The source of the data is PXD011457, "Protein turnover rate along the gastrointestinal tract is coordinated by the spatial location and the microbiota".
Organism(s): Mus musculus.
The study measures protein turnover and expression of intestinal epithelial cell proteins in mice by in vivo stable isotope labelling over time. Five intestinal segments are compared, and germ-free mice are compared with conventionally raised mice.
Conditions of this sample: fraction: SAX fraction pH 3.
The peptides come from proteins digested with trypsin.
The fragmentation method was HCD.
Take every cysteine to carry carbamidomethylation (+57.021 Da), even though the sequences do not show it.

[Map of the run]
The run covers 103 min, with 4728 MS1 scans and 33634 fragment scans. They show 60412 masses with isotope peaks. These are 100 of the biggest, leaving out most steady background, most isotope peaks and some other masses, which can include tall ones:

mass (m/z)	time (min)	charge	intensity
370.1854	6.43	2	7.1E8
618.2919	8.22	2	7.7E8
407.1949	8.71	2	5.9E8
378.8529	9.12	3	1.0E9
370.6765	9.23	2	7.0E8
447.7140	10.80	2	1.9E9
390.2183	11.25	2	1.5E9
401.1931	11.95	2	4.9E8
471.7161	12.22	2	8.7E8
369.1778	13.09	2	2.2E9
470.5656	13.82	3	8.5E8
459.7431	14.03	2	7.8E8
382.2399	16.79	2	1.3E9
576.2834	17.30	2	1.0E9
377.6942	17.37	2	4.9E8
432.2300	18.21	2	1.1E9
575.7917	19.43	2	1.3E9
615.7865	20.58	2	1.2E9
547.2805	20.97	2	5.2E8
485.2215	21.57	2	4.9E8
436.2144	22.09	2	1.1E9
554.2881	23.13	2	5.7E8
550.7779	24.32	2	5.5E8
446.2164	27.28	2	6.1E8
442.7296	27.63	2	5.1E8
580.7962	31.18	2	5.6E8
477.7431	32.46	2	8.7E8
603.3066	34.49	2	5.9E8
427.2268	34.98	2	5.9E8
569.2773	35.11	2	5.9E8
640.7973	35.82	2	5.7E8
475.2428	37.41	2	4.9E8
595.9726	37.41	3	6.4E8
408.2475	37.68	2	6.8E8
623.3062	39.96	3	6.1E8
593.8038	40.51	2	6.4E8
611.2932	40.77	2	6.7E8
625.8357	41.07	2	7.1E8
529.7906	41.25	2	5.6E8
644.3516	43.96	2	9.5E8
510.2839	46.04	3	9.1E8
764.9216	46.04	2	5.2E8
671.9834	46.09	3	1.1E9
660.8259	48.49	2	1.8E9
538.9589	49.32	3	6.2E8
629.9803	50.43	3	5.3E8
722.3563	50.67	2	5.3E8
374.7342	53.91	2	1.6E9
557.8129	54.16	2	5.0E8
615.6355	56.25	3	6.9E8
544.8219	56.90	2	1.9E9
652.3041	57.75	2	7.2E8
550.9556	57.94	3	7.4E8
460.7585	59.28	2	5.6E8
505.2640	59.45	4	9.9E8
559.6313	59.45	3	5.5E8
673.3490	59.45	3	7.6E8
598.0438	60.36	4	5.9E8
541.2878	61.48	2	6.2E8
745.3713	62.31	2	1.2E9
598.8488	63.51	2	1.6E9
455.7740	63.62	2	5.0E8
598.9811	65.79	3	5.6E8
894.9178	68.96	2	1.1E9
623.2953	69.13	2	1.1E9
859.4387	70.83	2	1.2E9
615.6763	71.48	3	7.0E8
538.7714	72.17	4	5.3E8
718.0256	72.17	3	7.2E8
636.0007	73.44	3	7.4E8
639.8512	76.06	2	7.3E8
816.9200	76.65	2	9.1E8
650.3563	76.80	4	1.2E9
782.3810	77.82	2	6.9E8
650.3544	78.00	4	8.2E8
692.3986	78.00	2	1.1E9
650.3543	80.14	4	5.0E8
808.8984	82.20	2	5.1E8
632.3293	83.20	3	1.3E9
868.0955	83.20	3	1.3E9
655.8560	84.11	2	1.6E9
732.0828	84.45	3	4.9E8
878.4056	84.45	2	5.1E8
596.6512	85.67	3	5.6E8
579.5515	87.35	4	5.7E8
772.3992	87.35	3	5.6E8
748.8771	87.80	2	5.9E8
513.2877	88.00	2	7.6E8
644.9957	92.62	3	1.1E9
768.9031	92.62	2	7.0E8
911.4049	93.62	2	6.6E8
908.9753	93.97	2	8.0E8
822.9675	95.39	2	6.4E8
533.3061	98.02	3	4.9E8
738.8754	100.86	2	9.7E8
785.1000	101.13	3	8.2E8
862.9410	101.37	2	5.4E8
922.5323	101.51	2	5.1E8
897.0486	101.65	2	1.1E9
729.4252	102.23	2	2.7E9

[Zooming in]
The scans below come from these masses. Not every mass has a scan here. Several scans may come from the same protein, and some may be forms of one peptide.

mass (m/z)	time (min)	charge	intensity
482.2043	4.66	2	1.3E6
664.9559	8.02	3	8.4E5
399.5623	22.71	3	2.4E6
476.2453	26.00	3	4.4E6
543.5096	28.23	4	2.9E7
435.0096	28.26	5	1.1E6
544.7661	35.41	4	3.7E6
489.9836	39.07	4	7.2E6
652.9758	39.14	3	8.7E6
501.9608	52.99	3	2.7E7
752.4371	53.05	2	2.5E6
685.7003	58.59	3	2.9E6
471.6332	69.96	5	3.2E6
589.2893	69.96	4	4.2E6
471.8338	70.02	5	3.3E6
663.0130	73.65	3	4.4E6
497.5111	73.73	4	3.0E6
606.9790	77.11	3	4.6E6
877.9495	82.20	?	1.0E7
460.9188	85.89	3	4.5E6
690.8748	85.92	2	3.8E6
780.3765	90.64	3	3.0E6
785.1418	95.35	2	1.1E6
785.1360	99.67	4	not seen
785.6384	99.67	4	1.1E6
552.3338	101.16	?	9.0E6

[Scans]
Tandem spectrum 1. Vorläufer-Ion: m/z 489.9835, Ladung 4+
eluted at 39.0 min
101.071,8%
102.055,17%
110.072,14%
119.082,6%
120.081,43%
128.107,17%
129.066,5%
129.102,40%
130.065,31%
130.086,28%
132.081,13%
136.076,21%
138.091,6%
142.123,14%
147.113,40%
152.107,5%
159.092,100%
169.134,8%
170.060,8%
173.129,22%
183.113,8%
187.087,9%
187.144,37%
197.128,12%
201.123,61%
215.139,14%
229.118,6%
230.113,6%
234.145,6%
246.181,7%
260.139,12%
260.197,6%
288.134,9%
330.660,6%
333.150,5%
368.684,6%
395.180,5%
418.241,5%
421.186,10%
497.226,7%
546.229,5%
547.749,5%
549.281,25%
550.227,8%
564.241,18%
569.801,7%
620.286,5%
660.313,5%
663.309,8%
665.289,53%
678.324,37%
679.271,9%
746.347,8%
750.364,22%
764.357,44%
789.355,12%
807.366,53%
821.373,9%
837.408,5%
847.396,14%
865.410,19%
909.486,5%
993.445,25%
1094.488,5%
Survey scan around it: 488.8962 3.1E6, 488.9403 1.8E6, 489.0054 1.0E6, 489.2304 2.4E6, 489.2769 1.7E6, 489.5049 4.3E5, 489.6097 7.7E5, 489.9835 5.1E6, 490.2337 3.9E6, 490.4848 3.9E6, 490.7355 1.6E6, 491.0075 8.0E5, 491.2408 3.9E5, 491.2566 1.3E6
Top candidate: VTERYDVTWEEMRDK
ID confidence: high
Peak assignments:
147.113  y1
418.241  y3
549.281  y4
678.324  y5
807.366  y6
993.445  y7
497.226  y7++
1094.488  y8
547.749  y8++
201.123  b2
764.357  b6
129.102  y1-H2O
130.086  y1-NH3
660.313  y5-H2O
330.660  y5-H2O++
789.355  y6-H2O
395.180  y6-H2O++
183.113  b2-H2O
746.347  b6-H2O
173.129  a2
260.139  int. TW-CO
288.134  int. TW
564.241  int. ERYD
102.055  Imm-E
136.076  Imm-Y
159.092  Imm-W

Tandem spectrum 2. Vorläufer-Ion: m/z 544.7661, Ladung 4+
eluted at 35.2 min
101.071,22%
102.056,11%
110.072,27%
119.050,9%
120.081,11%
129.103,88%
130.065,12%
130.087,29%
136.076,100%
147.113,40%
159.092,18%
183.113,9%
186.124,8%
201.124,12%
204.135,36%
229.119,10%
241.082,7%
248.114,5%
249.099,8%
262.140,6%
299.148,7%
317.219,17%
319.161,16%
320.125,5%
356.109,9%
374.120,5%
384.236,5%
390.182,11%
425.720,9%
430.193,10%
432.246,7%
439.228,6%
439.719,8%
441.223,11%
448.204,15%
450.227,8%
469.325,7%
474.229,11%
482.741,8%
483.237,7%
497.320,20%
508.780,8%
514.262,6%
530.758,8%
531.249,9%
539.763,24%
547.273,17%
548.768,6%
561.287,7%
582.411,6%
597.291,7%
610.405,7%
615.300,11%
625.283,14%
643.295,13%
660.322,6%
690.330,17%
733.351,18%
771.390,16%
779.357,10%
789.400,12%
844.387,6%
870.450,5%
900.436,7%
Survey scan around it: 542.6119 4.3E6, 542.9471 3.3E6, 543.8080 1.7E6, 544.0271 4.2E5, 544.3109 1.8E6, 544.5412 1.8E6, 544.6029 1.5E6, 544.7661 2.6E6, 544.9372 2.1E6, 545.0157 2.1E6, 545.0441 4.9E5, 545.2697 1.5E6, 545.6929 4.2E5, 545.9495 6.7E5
Top candidate: QHGRYPGVSNYQVEEDIGK
ID confidence: fairly high
Peak assignments:
147.113  y1
204.135  y2
317.219  y3
432.246  y4
561.287  y5
690.330  y6
789.400  y7
548.768  b10++
129.103  y1-H2O
130.087  y1-NH3
186.124  y2-H2O
771.390  y7-H2O
900.436  y8-NH3
450.227  y8-H2O++
248.114  b2-H2O
249.099  b2-NH3
625.283  b5-NH3
779.357  b7-NH3
390.182  b7-NH3++
439.228  b8-H2O++
439.719  b8-NH3++
482.741  b9-H2O++
483.237  b9-NH3++
539.763  b10-H2O++
101.071  a1
201.124  int. VE-CO
229.119  int. VE
356.109  int. EED-H2O
374.120  int. EED
102.056  Imm-E
110.072  Imm-H
136.076  Imm-Y

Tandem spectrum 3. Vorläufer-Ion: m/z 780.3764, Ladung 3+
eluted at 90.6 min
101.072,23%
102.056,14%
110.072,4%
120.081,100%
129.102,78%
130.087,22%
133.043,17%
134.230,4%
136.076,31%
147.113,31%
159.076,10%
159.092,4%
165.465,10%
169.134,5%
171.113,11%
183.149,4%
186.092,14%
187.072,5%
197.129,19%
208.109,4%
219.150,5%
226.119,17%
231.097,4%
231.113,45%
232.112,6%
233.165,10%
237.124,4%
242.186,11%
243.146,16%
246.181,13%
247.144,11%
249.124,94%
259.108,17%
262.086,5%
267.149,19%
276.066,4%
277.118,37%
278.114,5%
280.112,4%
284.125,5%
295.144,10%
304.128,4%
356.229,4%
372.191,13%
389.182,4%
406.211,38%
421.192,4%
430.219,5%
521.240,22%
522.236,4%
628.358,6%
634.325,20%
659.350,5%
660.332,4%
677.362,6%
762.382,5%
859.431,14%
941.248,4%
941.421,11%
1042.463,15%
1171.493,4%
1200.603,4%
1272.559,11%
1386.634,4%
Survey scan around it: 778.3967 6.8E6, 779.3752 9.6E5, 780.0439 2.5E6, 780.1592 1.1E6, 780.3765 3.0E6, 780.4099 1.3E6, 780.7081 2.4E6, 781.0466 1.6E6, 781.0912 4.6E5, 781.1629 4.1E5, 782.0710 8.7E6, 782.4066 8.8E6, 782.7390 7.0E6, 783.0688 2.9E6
Top candidate: EFLGTYNKLTETCFLDCVK at M+1
ID confidence: high
Peak assignments:
147.113  y1
246.181  y2
406.211  y3
521.240  y4
634.325  y5
941.421  y7
1042.463  y8
1272.559  y10
277.118  b2
129.102  y1-H2O
130.087  y1-NH3
389.182  y3-NH3
259.108  b2-H2O
372.191  b3-H2O
102.056  a1
249.124  a2
159.076  int. GT
171.113  int. LG
231.097  int. TE
242.186  int. KL
243.146  int. NK
262.086  int. TC
276.066  int. DC
278.114  int. YN
356.229  int. NKL
421.192  int. CFL
522.236  int. TCFL
120.081  Imm-F
133.043  Imm-C(cam)
136.076  Imm-Y

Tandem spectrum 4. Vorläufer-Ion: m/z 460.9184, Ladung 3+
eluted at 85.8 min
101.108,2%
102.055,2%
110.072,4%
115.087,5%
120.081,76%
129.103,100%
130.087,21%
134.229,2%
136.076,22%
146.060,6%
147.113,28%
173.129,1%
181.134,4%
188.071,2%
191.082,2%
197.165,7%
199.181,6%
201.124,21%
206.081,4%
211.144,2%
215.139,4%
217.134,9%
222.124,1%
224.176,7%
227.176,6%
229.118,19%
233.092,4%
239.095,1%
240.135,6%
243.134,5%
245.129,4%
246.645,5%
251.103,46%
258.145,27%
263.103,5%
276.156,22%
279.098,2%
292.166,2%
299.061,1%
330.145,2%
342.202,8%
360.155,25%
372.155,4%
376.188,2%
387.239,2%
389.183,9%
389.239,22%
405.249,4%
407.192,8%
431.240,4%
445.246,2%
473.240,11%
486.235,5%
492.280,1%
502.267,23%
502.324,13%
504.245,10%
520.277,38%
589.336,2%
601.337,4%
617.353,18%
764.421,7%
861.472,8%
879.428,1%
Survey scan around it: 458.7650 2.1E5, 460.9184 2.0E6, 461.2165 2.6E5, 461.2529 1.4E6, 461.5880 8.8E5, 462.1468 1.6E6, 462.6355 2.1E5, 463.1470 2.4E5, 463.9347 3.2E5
Top candidate: DYKIPFDLLEK
ID confidence: high
Peak assignments:
147.113  y1
276.156  y2
389.239  y3
502.324  y4
617.353  y5
764.421  y6
861.472  y7
431.240  y7++
279.098  b2
407.192  b3
520.277  b4
879.428  b7
129.103  y1-H2O
130.087  y1-NH3
258.145  y2-H2O
389.183  b3-H2O
502.267  b4-H2O
251.103  a2
492.280  a4
199.181  int. LL-CO
201.124  int. DL-CO
211.144  int. IP
215.139  int. LE-CO
217.134  int. PF-CO
227.176  int. LL
229.118  int. DL
243.134  int. LE
245.129  int. PF
263.103  int. FD
292.166  int. YK
342.202  int. DLL
360.155  int. PFD
376.188  int. FDL
405.249  int. YKI
473.240  int. IPFD
101.108  Imm-K
102.055  Imm-E
120.081  Imm-F
136.076  Imm-Y

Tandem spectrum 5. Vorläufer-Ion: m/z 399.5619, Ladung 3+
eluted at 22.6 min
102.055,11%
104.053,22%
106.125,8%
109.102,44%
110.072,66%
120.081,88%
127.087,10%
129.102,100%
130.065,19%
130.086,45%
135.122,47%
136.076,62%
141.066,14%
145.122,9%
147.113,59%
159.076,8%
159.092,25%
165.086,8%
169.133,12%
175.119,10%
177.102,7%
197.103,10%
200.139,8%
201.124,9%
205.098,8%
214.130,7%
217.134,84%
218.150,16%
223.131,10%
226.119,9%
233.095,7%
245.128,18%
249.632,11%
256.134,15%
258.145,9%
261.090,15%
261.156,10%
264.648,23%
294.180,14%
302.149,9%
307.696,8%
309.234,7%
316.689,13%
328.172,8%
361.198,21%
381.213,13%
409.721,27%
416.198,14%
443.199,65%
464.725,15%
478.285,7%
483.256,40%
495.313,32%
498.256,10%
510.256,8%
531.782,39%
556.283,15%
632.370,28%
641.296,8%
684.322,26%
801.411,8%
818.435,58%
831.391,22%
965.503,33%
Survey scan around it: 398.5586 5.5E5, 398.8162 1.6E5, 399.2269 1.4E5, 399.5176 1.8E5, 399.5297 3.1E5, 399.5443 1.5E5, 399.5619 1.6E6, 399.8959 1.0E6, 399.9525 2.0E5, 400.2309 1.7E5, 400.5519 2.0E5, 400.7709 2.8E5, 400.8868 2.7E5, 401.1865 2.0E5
Top candidate: not identified

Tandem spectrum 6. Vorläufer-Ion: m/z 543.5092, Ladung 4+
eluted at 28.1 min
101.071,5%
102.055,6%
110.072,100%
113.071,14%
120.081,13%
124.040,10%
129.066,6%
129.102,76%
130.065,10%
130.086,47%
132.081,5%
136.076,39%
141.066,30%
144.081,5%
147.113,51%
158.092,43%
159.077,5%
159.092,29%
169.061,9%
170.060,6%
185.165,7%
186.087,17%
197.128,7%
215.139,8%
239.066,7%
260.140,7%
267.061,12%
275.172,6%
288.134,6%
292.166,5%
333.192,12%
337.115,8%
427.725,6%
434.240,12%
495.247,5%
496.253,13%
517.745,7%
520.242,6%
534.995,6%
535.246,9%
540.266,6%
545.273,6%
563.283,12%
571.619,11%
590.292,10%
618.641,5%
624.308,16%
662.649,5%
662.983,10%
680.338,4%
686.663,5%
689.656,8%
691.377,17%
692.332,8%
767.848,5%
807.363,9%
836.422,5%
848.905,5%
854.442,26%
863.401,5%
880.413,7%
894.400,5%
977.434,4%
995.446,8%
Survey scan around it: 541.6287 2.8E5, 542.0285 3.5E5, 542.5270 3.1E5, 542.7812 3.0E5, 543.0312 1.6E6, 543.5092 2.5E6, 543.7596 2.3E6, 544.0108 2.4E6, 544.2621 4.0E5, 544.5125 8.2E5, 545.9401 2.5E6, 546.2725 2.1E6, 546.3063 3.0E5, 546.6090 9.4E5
Top candidate: NADGTVRYDSTHYKETWK
ID confidence: high
Peak assignments:
147.113  y1
333.192  y2
434.240  y3
563.283  y4
691.377  y5
854.442  y6
427.725  y6++
496.253  y7++
590.292  y9++
571.619  y13+++
624.308  y15+++
662.649  y16+++
186.087  b2
129.102  y1-H2O
130.086  y1-NH3
545.273  y4-H2O
169.061  b2-NH3
158.092  a2
141.066  int. GT-H2O
159.077  int. GT
260.140  int. TW-CO
288.134  int. TW
292.166  int. YK
102.055  Imm-E
110.072  Imm-H
136.076  Imm-Y
159.092  Imm-W
662.983  y16+++ iso1

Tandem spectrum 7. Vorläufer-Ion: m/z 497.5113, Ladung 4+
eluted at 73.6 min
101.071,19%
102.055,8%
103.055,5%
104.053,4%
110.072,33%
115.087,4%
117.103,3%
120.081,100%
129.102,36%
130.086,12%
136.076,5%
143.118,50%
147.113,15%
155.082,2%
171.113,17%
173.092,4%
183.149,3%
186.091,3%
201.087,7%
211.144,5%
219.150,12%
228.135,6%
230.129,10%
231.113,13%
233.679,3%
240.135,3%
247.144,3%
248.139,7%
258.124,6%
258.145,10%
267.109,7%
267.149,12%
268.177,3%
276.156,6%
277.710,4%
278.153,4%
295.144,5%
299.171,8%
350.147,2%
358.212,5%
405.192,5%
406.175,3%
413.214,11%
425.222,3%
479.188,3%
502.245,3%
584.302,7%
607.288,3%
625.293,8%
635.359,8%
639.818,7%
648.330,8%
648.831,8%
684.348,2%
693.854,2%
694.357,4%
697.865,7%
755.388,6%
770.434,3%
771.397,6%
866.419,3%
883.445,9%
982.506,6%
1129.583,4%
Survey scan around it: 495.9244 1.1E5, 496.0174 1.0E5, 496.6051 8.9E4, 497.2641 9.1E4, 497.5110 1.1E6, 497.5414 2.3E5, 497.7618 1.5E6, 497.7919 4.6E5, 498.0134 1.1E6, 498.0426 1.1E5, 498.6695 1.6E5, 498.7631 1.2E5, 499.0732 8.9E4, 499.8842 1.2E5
Top candidate: AVQFFVQALRMAPDHEK
ID confidence: high
Peak assignments:
147.113  y1
276.156  y2
413.214  y3
625.293  y5
584.302  y10++
648.330  y11++
697.865  y12++
771.397  y13++
171.113  b2
299.171  b3
129.102  y1-H2O
130.086  y1-NH3
258.145  y2-H2O
607.288  y5-H2O
639.818  y11-NH3++
143.118  a2
219.150  int. FV-CO
228.135  int. VQ
247.144  int. FV
267.109  int. HE
267.149  int. FF-CO
295.144  int. FF
350.147  int. PDH
479.188  int. PDHE
101.071  Imm-Q
102.055  Imm-E
104.053  Imm-M
110.072  Imm-H
120.081  Imm-F
648.831  y11++ iso1

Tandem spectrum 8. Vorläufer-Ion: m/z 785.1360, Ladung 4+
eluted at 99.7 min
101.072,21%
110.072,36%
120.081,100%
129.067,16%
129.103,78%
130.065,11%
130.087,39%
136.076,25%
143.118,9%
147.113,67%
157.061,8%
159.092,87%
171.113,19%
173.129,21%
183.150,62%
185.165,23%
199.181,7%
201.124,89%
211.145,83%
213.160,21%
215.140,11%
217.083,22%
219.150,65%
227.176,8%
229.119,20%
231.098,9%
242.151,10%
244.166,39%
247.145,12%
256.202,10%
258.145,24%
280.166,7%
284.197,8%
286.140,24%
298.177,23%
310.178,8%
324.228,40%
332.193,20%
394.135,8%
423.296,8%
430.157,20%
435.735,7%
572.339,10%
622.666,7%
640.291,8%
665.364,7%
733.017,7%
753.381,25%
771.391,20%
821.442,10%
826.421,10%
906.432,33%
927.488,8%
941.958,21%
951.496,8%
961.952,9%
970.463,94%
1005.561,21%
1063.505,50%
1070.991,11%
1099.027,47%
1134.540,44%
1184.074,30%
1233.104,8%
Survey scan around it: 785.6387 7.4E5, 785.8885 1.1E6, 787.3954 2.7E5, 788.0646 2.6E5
Top candidate: TN(+0.98)GSSPLLVAAWGACTLTRECNRQAFQK
ID confidence: fairly high
Peak assignments:
147.113  y1
247.145  y4++
826.421  y13++
906.432  y14++
941.958  y15++
970.463  y16++
1063.505  y17++
1099.027  y18++
733.017  y18+++
1134.540  y19++
1184.074  y20++
217.083  b2
771.391  b8
129.103  y1-H2O
130.087  y1-NH3
258.145  y2-NH3
961.952  y16-NH3++
430.157  b5-H2O
640.291  b7-H2O
753.381  b8-H2O
129.067  int. GA
143.118  int. VA-CO
171.113  int. VA
183.150  int. PL-CO
185.165  int. LV-CO
199.181  int. LL-CO
211.145  int. PL
213.160  int. LV
215.140  int. TL
227.176  int. LL
242.151  int. VAA
280.166  int. SPL-H2O
284.197  int. LVA
298.177  int. SPL
324.228  int. PLL
423.296  int. PLLV
101.072  Imm-Q
120.081  Imm-F
159.092  Imm-W

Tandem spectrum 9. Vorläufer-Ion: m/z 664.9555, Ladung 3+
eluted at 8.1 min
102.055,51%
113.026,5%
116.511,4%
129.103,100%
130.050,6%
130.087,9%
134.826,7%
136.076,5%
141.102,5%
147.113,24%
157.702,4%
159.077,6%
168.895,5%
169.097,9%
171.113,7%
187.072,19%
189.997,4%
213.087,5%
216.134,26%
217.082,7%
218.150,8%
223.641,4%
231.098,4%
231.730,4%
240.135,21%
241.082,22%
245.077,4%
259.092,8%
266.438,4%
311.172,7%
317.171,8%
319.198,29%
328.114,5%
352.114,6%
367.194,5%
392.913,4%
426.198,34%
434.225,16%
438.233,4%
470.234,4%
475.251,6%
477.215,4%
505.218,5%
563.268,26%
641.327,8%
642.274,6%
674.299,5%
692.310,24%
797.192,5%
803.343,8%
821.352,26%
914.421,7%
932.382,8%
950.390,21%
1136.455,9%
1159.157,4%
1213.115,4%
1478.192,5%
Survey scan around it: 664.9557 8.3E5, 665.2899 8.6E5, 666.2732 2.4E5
Top candidate: SKPAAADSEGEEEEEDTAK
ID confidence: high
Peak assignments:
147.113  y1
218.150  y2
319.198  y3
434.225  y4
563.268  y5
692.310  y6
821.352  y7
950.390  y8
1136.455  y10
216.134  b2
641.327  b7
914.421  b10
129.103  y1-H2O
130.087  y1-NH3
674.299  y6-H2O
803.343  y7-H2O
932.382  y8-H2O
367.194  b4-NH3
438.233  b5-NH3
642.274  b13-H2O++
240.135  int. PAA
311.172  int. PAAA
426.198  int. PAAAD
102.055  Imm-E

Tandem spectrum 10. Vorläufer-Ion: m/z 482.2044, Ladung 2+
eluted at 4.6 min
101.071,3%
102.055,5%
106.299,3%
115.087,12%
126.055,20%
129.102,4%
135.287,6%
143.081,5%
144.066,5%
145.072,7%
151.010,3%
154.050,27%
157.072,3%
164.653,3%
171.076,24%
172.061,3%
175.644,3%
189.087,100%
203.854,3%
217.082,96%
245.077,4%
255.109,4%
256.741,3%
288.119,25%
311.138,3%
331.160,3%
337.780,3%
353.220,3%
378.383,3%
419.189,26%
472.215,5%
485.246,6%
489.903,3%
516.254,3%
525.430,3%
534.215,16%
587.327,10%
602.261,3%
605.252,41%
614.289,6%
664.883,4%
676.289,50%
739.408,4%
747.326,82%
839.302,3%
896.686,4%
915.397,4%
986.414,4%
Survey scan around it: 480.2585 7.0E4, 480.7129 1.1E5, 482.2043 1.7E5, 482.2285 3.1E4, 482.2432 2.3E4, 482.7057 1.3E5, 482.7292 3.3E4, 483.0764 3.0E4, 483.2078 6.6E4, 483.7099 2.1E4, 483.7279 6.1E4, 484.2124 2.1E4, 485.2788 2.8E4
Top candidate: TDADGNQDK
ID confidence: fairly high
Peak assignments:
676.289  y6
747.326  y7
217.082  b2
288.119  b3
129.102  y1-H2O
189.087  a2
101.071  Imm-Q

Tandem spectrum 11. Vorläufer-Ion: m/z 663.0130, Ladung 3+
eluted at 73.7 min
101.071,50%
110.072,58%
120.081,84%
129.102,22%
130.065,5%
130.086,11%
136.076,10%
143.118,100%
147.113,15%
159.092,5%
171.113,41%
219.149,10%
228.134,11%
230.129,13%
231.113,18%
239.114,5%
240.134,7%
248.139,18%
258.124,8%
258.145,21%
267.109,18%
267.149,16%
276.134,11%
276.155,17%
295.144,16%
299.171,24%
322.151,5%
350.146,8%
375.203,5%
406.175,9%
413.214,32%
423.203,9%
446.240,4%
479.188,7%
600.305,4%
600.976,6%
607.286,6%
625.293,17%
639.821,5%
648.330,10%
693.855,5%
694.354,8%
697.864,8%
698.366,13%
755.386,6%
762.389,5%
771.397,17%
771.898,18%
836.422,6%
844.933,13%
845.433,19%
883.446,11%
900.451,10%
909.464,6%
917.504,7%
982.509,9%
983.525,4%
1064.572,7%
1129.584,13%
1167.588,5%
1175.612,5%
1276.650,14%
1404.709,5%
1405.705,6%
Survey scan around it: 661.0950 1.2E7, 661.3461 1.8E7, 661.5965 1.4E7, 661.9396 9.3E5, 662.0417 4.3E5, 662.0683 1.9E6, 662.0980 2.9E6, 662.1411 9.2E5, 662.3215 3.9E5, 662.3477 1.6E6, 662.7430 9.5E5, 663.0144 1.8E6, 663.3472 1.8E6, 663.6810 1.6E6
Same neutral mass as scan 7, in a different charge state and at about the same time. Shared peaks include scan 7's b3, y1, y2, y3, y5, y11++, y12++ and y13++.
Top candidate: AVQFFVQALRMAPDHEK
ID confidence: high
Peak assignments:
147.113  y1
276.155  y2
413.214  y3
625.293  y5
1167.588  y10
648.330  y11++
697.864  y12++
771.397  y13++
844.933  y14++
171.113  b2
299.171  b3
446.240  b4
129.102  y1-H2O
130.086  y1-NH3
258.145  y2-H2O
607.286  y5-H2O
639.821  y11-NH3++
762.389  y13-H2O++
836.422  y14-NH3++
900.451  y15-NH3++
143.118  a2
228.134  int. VQ
239.114  int. HE-CO
248.139  int. QF-CO
267.109  int. HE
267.149  int. FF-CO
276.134  int. QF
295.144  int. FF
350.146  int. PDH
375.203  int. VQF
423.203  int. QFF
479.188  int. PDHE
101.071  Imm-Q
110.072  Imm-H
120.081  Imm-F
698.366  y12++ iso1
771.898  y13++ iso1
845.433  y14++ iso1

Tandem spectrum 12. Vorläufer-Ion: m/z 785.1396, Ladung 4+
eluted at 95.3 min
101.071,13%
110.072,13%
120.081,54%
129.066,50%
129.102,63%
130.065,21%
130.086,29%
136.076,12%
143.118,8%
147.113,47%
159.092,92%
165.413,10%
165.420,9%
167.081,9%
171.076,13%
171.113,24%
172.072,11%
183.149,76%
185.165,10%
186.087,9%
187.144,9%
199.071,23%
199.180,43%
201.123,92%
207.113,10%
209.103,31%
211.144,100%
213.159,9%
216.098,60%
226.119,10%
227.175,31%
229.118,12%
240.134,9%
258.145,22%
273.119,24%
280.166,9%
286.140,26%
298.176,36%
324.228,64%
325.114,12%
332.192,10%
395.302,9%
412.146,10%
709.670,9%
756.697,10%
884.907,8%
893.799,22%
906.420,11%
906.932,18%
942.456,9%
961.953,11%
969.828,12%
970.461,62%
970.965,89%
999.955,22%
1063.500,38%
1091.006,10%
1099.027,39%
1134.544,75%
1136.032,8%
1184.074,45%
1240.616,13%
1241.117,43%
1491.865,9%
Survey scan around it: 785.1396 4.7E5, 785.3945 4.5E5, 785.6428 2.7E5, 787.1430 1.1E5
Top candidate: TNGSSPLLVAAWGACTLTRECNRQAFQK at M+1
ID confidence: fairly high
Peak assignments:
147.113  y1
970.461  y16++
1063.500  y17++
1099.027  y18++
1134.544  y19++
756.697  y19+++
1184.074  y20++
1240.616  y21++
216.098  b2
273.119  b3
129.102  y1-H2O
130.086  y1-NH3
258.145  y2-NH3
961.953  y16-NH3++
199.071  b2-NH3
280.166  int. SPL-H2O
298.176  int. SPL
324.228  int. PLL
101.071  Imm-Q
120.081  Imm-F
159.092  Imm-W
970.965  y16++ iso1
1241.117  y21++ iso1

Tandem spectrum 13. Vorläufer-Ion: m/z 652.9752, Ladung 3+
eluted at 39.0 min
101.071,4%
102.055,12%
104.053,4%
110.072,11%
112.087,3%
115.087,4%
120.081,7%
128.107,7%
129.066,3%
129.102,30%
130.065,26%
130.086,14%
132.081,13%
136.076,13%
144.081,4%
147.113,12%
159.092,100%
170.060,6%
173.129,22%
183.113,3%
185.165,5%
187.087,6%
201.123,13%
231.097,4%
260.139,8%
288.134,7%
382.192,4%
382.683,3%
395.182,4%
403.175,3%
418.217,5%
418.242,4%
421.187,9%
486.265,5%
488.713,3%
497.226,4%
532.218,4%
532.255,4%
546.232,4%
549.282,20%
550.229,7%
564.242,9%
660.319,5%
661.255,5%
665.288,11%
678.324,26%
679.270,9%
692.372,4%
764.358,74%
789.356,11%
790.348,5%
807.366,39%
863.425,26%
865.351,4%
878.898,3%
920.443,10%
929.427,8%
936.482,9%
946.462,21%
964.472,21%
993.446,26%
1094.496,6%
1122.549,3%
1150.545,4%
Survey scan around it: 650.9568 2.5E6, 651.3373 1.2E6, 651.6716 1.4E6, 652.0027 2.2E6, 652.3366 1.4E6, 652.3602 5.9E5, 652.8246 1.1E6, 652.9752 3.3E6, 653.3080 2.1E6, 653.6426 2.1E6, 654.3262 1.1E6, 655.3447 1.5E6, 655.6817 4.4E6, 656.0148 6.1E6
Same neutral mass as scan 1, in a different charge state and at about the same time. The peaks in common include scan 1's y1, y3, y4, y5, y6, y7, y7++ and y8.
Top candidate: VTERYDVTWEEMRDK
ID confidence: high
Peak assignments:
147.113  y1
418.242  y3
549.282  y4
678.324  y5
807.366  y6
993.446  y7
497.226  y7++
1094.496  y8
878.898  y13++
929.427  y14++
201.123  b2
486.265  b4
764.358  b6
382.683  b6++
863.425  b7
964.472  b8
1150.545  b9
129.102  y1-H2O
130.086  y1-NH3
532.255  y4-NH3
660.319  y5-H2O
789.356  y6-H2O
395.182  y6-H2O++
488.713  y7-NH3++
183.113  b2-H2O
946.462  b8-H2O
173.129  a2
936.482  a8
231.097  int. TE
260.139  int. TW-CO
288.134  int. TW
403.175  int. MRD
532.218  int. EMRD
546.232  int. EEMR
564.242  int. ERYD
102.055  Imm-E
104.053  Imm-M
112.087  Imm-R-NH3
136.076  Imm-Y
159.092  Imm-W

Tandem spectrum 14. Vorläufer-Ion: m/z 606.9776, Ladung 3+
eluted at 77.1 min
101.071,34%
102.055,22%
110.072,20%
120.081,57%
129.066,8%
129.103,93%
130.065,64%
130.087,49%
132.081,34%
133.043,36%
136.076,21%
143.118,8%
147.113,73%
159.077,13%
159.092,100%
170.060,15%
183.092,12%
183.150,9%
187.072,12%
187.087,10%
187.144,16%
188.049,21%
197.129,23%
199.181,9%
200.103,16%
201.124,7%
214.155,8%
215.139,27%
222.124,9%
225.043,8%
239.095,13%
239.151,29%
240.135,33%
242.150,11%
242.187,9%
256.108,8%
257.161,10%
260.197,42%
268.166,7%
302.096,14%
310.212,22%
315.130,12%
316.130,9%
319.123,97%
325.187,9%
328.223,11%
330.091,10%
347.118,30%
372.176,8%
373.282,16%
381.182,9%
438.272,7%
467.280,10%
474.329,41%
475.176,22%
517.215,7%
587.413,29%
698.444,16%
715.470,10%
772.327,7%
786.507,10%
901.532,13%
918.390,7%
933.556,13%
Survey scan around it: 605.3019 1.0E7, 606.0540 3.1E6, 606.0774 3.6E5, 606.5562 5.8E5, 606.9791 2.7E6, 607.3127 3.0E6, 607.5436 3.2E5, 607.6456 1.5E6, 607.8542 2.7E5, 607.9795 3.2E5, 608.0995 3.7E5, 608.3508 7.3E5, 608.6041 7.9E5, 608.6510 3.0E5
Top candidate: CWQKWEDAQITLLK
ID confidence: high
Peak assignments:
147.113  y1
260.197  y2
373.282  y3
187.144  y3++
474.329  y4
587.413  y5
715.470  y6
786.507  y7
901.532  y8
347.118  b2
475.176  b3
918.390  b6
517.215  b7++
129.103  y1-H2O
130.087  y1-NH3
242.187  y2-H2O
698.444  y6-NH3
772.327  b5-NH3
133.043  a1
319.123  a2
159.077  int. DA-CO
187.072  int. DA
197.129  int. IT-H2O
200.103  int. AQ
214.155  int. QI-CO
215.139  int. IT
242.150  int. QI
257.161  int. QK
310.212  int. ITL-H2O
315.130  int. DAQ
316.130  int. WE
328.223  int. ITL
101.071  Imm-Q
102.055  Imm-E
159.092  Imm-W

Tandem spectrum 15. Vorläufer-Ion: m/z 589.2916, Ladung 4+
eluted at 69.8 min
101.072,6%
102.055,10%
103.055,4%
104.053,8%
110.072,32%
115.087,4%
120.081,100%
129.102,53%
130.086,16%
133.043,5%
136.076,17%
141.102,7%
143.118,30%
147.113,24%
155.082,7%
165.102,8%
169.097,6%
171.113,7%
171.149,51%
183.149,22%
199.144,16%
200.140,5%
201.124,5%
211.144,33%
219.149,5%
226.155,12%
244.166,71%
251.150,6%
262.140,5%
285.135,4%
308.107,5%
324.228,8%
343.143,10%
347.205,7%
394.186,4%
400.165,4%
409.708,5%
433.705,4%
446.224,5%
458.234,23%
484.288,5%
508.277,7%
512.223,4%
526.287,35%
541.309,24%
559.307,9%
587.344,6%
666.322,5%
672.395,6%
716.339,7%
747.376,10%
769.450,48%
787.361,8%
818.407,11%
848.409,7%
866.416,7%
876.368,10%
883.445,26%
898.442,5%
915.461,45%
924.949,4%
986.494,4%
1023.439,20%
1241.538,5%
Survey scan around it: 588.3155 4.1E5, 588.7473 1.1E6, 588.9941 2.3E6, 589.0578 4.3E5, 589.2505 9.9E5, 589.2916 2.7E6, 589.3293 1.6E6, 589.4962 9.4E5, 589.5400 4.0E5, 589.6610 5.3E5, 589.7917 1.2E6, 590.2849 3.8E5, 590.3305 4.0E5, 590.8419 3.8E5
Top candidate: VVFCMDRALEFAPACHRFK
ID confidence: fairly high
Peak assignments:
147.113  y1
587.344  y4
747.376  y5
818.407  y6
409.708  y6++
915.461  y7
458.234  y7++
986.494  y8
924.949  y15++
199.144  b2
129.102  y1-H2O
130.086  y1-NH3
898.442  y7-NH3
171.149  a2
400.165  int. APAC
102.055  Imm-E
104.053  Imm-M
110.072  Imm-H
120.081  Imm-F
133.043  Imm-C(cam)

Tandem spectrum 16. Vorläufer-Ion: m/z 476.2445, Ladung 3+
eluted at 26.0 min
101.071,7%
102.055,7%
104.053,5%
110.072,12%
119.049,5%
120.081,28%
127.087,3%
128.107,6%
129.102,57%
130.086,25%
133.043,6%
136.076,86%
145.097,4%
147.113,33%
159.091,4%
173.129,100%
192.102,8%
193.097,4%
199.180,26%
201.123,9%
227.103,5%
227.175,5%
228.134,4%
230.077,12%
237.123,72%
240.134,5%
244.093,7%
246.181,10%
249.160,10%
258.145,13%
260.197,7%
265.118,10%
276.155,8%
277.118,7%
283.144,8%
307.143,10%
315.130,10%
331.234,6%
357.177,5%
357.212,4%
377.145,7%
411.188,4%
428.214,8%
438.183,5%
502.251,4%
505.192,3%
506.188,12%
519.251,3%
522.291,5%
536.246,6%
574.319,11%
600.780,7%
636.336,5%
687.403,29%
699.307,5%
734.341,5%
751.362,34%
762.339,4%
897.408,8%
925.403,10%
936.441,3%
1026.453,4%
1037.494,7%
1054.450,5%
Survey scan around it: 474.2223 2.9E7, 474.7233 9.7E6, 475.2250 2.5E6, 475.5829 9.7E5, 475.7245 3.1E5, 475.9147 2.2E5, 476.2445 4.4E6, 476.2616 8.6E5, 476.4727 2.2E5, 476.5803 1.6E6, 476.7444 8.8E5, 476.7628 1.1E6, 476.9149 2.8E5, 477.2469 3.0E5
Top candidate: LLYTDRYPEEK
ID confidence: high
Peak assignments:
147.113  y1
276.155  y2
502.251  y4
936.441  y7
1037.494  y8
519.251  y8++
600.780  y9++
227.175  b2
129.102  y1-H2O
130.086  y1-NH3
258.145  y2-H2O
199.180  a2
536.246  int. YTDR
102.055  Imm-E
136.076  Imm-Y

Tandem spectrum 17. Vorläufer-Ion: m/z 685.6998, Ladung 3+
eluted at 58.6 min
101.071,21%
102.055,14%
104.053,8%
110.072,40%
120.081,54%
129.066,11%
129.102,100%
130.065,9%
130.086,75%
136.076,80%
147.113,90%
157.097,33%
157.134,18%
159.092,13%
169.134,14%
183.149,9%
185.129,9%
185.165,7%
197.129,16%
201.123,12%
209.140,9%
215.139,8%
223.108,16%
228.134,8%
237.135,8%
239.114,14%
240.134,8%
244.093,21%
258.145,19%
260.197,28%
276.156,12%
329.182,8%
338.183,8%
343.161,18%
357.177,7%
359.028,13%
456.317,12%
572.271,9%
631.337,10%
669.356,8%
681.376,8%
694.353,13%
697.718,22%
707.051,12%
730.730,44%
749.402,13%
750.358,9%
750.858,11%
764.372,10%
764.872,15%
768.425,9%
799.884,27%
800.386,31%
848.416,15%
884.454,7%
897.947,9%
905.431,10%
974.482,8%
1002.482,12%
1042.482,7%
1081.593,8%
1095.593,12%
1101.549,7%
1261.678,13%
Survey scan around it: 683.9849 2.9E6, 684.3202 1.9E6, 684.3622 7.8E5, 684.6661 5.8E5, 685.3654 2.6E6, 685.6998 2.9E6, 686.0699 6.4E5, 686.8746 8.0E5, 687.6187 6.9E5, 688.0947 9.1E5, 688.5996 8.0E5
Top candidate: VGADLTHVFCAREAAPVIK at M+1
ID confidence: high
Peak assignments:
147.113  y1
260.197  y2
456.317  y4
1261.678  y11
631.337  y11++
749.402  y13++
157.097  b2
228.134  b3
343.161  b4
694.353  b7
764.372  b14++
799.884  b15++
848.416  b16++
897.947  b17++
130.086  y1-NH3
129.102  a2
101.071  int. GA-CO
129.066  int. GA
169.134  int. PV-CO
197.129  int. PV
209.140  int. HV-CO
215.139  int. LT
237.135  int. HV
239.114  int. TH
240.134  int. AAP
244.093  int. GAD
338.183  int. THV
357.177  int. GADL
102.055  Imm-E
110.072  Imm-H
120.081  Imm-F
764.872  b14++ iso1
800.386  b15++ iso1

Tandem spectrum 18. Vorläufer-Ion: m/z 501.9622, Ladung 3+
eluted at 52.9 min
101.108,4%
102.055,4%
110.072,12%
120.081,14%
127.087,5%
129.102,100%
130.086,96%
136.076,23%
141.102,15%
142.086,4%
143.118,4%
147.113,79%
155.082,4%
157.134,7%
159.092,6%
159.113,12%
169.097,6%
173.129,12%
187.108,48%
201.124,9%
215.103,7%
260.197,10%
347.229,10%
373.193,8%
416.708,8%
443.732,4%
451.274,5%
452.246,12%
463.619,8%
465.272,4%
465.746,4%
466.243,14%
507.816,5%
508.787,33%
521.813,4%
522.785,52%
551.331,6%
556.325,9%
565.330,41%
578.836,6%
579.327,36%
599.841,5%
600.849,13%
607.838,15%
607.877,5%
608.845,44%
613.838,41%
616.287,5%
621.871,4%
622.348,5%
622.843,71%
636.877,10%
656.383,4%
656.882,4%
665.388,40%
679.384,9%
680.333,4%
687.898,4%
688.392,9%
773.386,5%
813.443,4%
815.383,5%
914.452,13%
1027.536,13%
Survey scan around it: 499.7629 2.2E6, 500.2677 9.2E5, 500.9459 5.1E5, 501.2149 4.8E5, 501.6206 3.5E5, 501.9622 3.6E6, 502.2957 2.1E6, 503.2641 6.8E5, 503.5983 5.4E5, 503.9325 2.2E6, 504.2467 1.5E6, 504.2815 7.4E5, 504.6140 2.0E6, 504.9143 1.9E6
Top candidate: DVSRMRSVLISLK
ID confidence: high
Peak assignments:
147.113  y1
260.197  y2
347.229  y3
463.619  y12+++
215.103  b2
373.193  b6++
416.708  b7++
466.243  b8++
522.785  b9++
579.327  b10++
622.843  b11++
679.384  b12++
129.102  y1-H2O
130.086  y1-NH3
636.877  y11-NH3++
815.383  b7-NH3
914.452  b8-NH3
1027.536  b9-NH3
613.838  b11-H2O++
187.108  a2
173.129  int. IS-CO
201.124  int. IS
101.108  Imm-K

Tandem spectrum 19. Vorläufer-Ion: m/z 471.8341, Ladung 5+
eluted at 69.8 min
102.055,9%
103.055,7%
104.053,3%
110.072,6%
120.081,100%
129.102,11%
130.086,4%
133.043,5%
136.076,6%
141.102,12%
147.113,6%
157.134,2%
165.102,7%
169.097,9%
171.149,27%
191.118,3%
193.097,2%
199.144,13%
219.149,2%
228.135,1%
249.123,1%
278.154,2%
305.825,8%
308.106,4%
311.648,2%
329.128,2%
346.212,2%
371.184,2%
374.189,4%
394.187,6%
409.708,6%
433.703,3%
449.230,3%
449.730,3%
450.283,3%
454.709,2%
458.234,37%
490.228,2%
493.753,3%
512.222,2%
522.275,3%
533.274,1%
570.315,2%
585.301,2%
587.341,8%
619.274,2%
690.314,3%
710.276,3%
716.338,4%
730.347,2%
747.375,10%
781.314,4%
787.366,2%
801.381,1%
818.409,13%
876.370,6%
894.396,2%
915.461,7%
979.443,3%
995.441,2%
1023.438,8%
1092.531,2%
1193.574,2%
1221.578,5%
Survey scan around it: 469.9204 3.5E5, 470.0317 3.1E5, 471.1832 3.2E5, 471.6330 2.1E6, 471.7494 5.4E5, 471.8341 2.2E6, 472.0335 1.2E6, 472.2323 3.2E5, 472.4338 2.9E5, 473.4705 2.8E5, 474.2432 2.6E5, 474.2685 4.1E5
Top candidate: VVFCMDRALEFAPACHRFK at M+1
ID confidence: high
Peak assignments:
147.113  y1
450.283  y3
587.341  y4
747.375  y5
374.189  y5++
818.409  y6
409.708  y6++
915.461  y7
458.234  y7++
305.825  y7+++
493.753  y8++
199.144  b2
346.212  b3
454.709  b7++
979.443  b8
490.228  b8++
1092.531  b9
1221.578  b10
129.102  y1-H2O
130.086  y1-NH3
570.315  y4-NH3
730.347  y5-NH3
801.381  y6-NH3
619.274  b5-H2O
171.149  a2
1193.574  a10
141.102  int. AP-CO
169.097  int. AP
308.106  int. FC
329.128  int. PAC
102.055  Imm-E
104.053  Imm-M
110.072  Imm-H
120.081  Imm-F
133.043  Imm-C(cam)

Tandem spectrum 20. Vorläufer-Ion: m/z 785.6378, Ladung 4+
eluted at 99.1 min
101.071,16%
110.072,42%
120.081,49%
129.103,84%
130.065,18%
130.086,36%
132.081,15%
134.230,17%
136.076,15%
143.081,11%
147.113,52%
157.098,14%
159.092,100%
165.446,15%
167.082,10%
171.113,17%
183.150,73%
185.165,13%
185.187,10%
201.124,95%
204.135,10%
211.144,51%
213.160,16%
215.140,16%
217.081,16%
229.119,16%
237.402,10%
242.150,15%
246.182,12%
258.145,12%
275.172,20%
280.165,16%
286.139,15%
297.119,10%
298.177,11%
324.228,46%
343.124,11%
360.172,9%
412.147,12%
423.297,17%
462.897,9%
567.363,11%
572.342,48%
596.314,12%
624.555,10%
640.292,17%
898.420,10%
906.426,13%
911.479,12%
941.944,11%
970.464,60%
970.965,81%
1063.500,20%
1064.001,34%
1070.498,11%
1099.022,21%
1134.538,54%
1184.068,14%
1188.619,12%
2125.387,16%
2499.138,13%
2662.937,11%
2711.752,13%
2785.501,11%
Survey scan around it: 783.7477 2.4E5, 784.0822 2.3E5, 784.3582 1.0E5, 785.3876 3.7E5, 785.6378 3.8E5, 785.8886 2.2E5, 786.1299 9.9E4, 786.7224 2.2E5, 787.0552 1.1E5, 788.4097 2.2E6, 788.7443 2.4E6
Top candidate: TN(+0.98)GSSPLLVAAWGACTLTRECNRQAFQK at M+2
ID confidence: fairly high
Peak assignments:
147.113  y1
275.172  y2
906.426  y14++
941.944  y15++
970.464  y16++
1063.500  y17++
1099.022  y18++
1134.538  y19++
1184.068  y20++
217.081  b2
129.103  y1-H2O
130.086  y1-NH3
258.145  y2-NH3
343.124  b4-H2O
640.292  b7-H2O
970.965  b19-NH3++
2499.138  b23-H2O
242.150  int. VAA
280.165  int. SPL-H2O
298.177  int. SPL
324.228  int. PLL
423.297  int. PLLV
101.071  Imm-Q
120.081  Imm-F
159.092  Imm-W
1064.001  y17++ iso1

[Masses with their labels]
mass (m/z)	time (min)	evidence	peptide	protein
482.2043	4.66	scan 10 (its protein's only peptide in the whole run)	TDADGNQDK	Ncoa1 (rests on one peptide)
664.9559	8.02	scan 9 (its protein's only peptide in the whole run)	SKPAAADSEGEEEEEDTAK	Abcf1 (rests on one peptide)
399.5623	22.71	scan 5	not assigned	-
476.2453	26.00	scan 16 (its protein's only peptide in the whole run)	LLYTDRYPEEK	Ttf1 (rests on one peptide)
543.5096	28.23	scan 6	NADGTVRYDSTHYKETWK	Akr1a1
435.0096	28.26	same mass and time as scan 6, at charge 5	NADGTVRYDSTHYKETWK	Akr1a1
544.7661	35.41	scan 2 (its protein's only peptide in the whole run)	QHGRYPGVSNYQVEEDIGK	Nae1 (rests on one peptide)
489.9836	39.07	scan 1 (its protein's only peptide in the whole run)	VTERYDVTWEEMRDK	Emc2 (rests on one peptide)
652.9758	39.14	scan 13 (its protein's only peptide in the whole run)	VTERYDVTWEEMRDK	Emc2 (rests on one peptide)
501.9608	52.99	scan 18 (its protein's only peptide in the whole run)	DVSRMRSVLISLK	Clta (rests on one peptide)
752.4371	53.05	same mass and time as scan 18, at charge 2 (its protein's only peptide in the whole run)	DVSRMRSVLISLK	Clta (rests on one peptide)
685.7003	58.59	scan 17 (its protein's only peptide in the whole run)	VGADLTHVFCAREAAPVIK at M+1	Naxd (rests on one peptide)
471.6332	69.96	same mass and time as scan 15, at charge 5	VVFCMDRALEFAPACHRFK	Dnajc7
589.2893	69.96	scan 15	VVFCMDRALEFAPACHRFK	Dnajc7
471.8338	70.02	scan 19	VVFCMDRALEFAPACHRFK at M+1	Dnajc7
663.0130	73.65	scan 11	AVQFFVQALRMAPDHEK	Dnajc7
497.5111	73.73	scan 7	AVQFFVQALRMAPDHEK	Dnajc7
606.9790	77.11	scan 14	CWQKWEDAQITLLK	Snx2
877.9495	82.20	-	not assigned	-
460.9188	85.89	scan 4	DYKIPFDLLEK	Gigyf2
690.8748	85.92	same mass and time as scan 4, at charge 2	DYKIPFDLLEK	Gigyf2
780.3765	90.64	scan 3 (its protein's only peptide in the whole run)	EFLGTYNKLTETCFLDCVK at M+1	Timm9 (rests on one peptide)
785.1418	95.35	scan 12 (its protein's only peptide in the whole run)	TNGSSPLLVAAWGACTLTRECNRQAFQK at M+1	Naxd (rests on one peptide)
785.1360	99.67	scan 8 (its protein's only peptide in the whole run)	TN(+0.98)GSSPLLVAAWGACTLTRECNRQAFQK	Naxd (rests on one peptide)
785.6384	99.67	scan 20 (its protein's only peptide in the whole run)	TN(+0.98)GSSPLLVAAWGACTLTRECNRQAFQK at M+2	Naxd (rests on one peptide)
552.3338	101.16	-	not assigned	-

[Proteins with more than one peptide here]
- Scans 7, 11, 15 and 19: 2 peptides of DnaJ homolog subfamily C member 7 (Dnajc7, Q9QYI3). These scans cover residues 161-179 and 229-245 of its 494 residues.
- Scans 8, 12, 17 and 20: 2 peptides of ATP-dependent (S)-NAD(P)H-hydrate dehydratase (Naxd, Q9CZ42). These scans cover residues 95-113 and 292-319 of its 343 residues.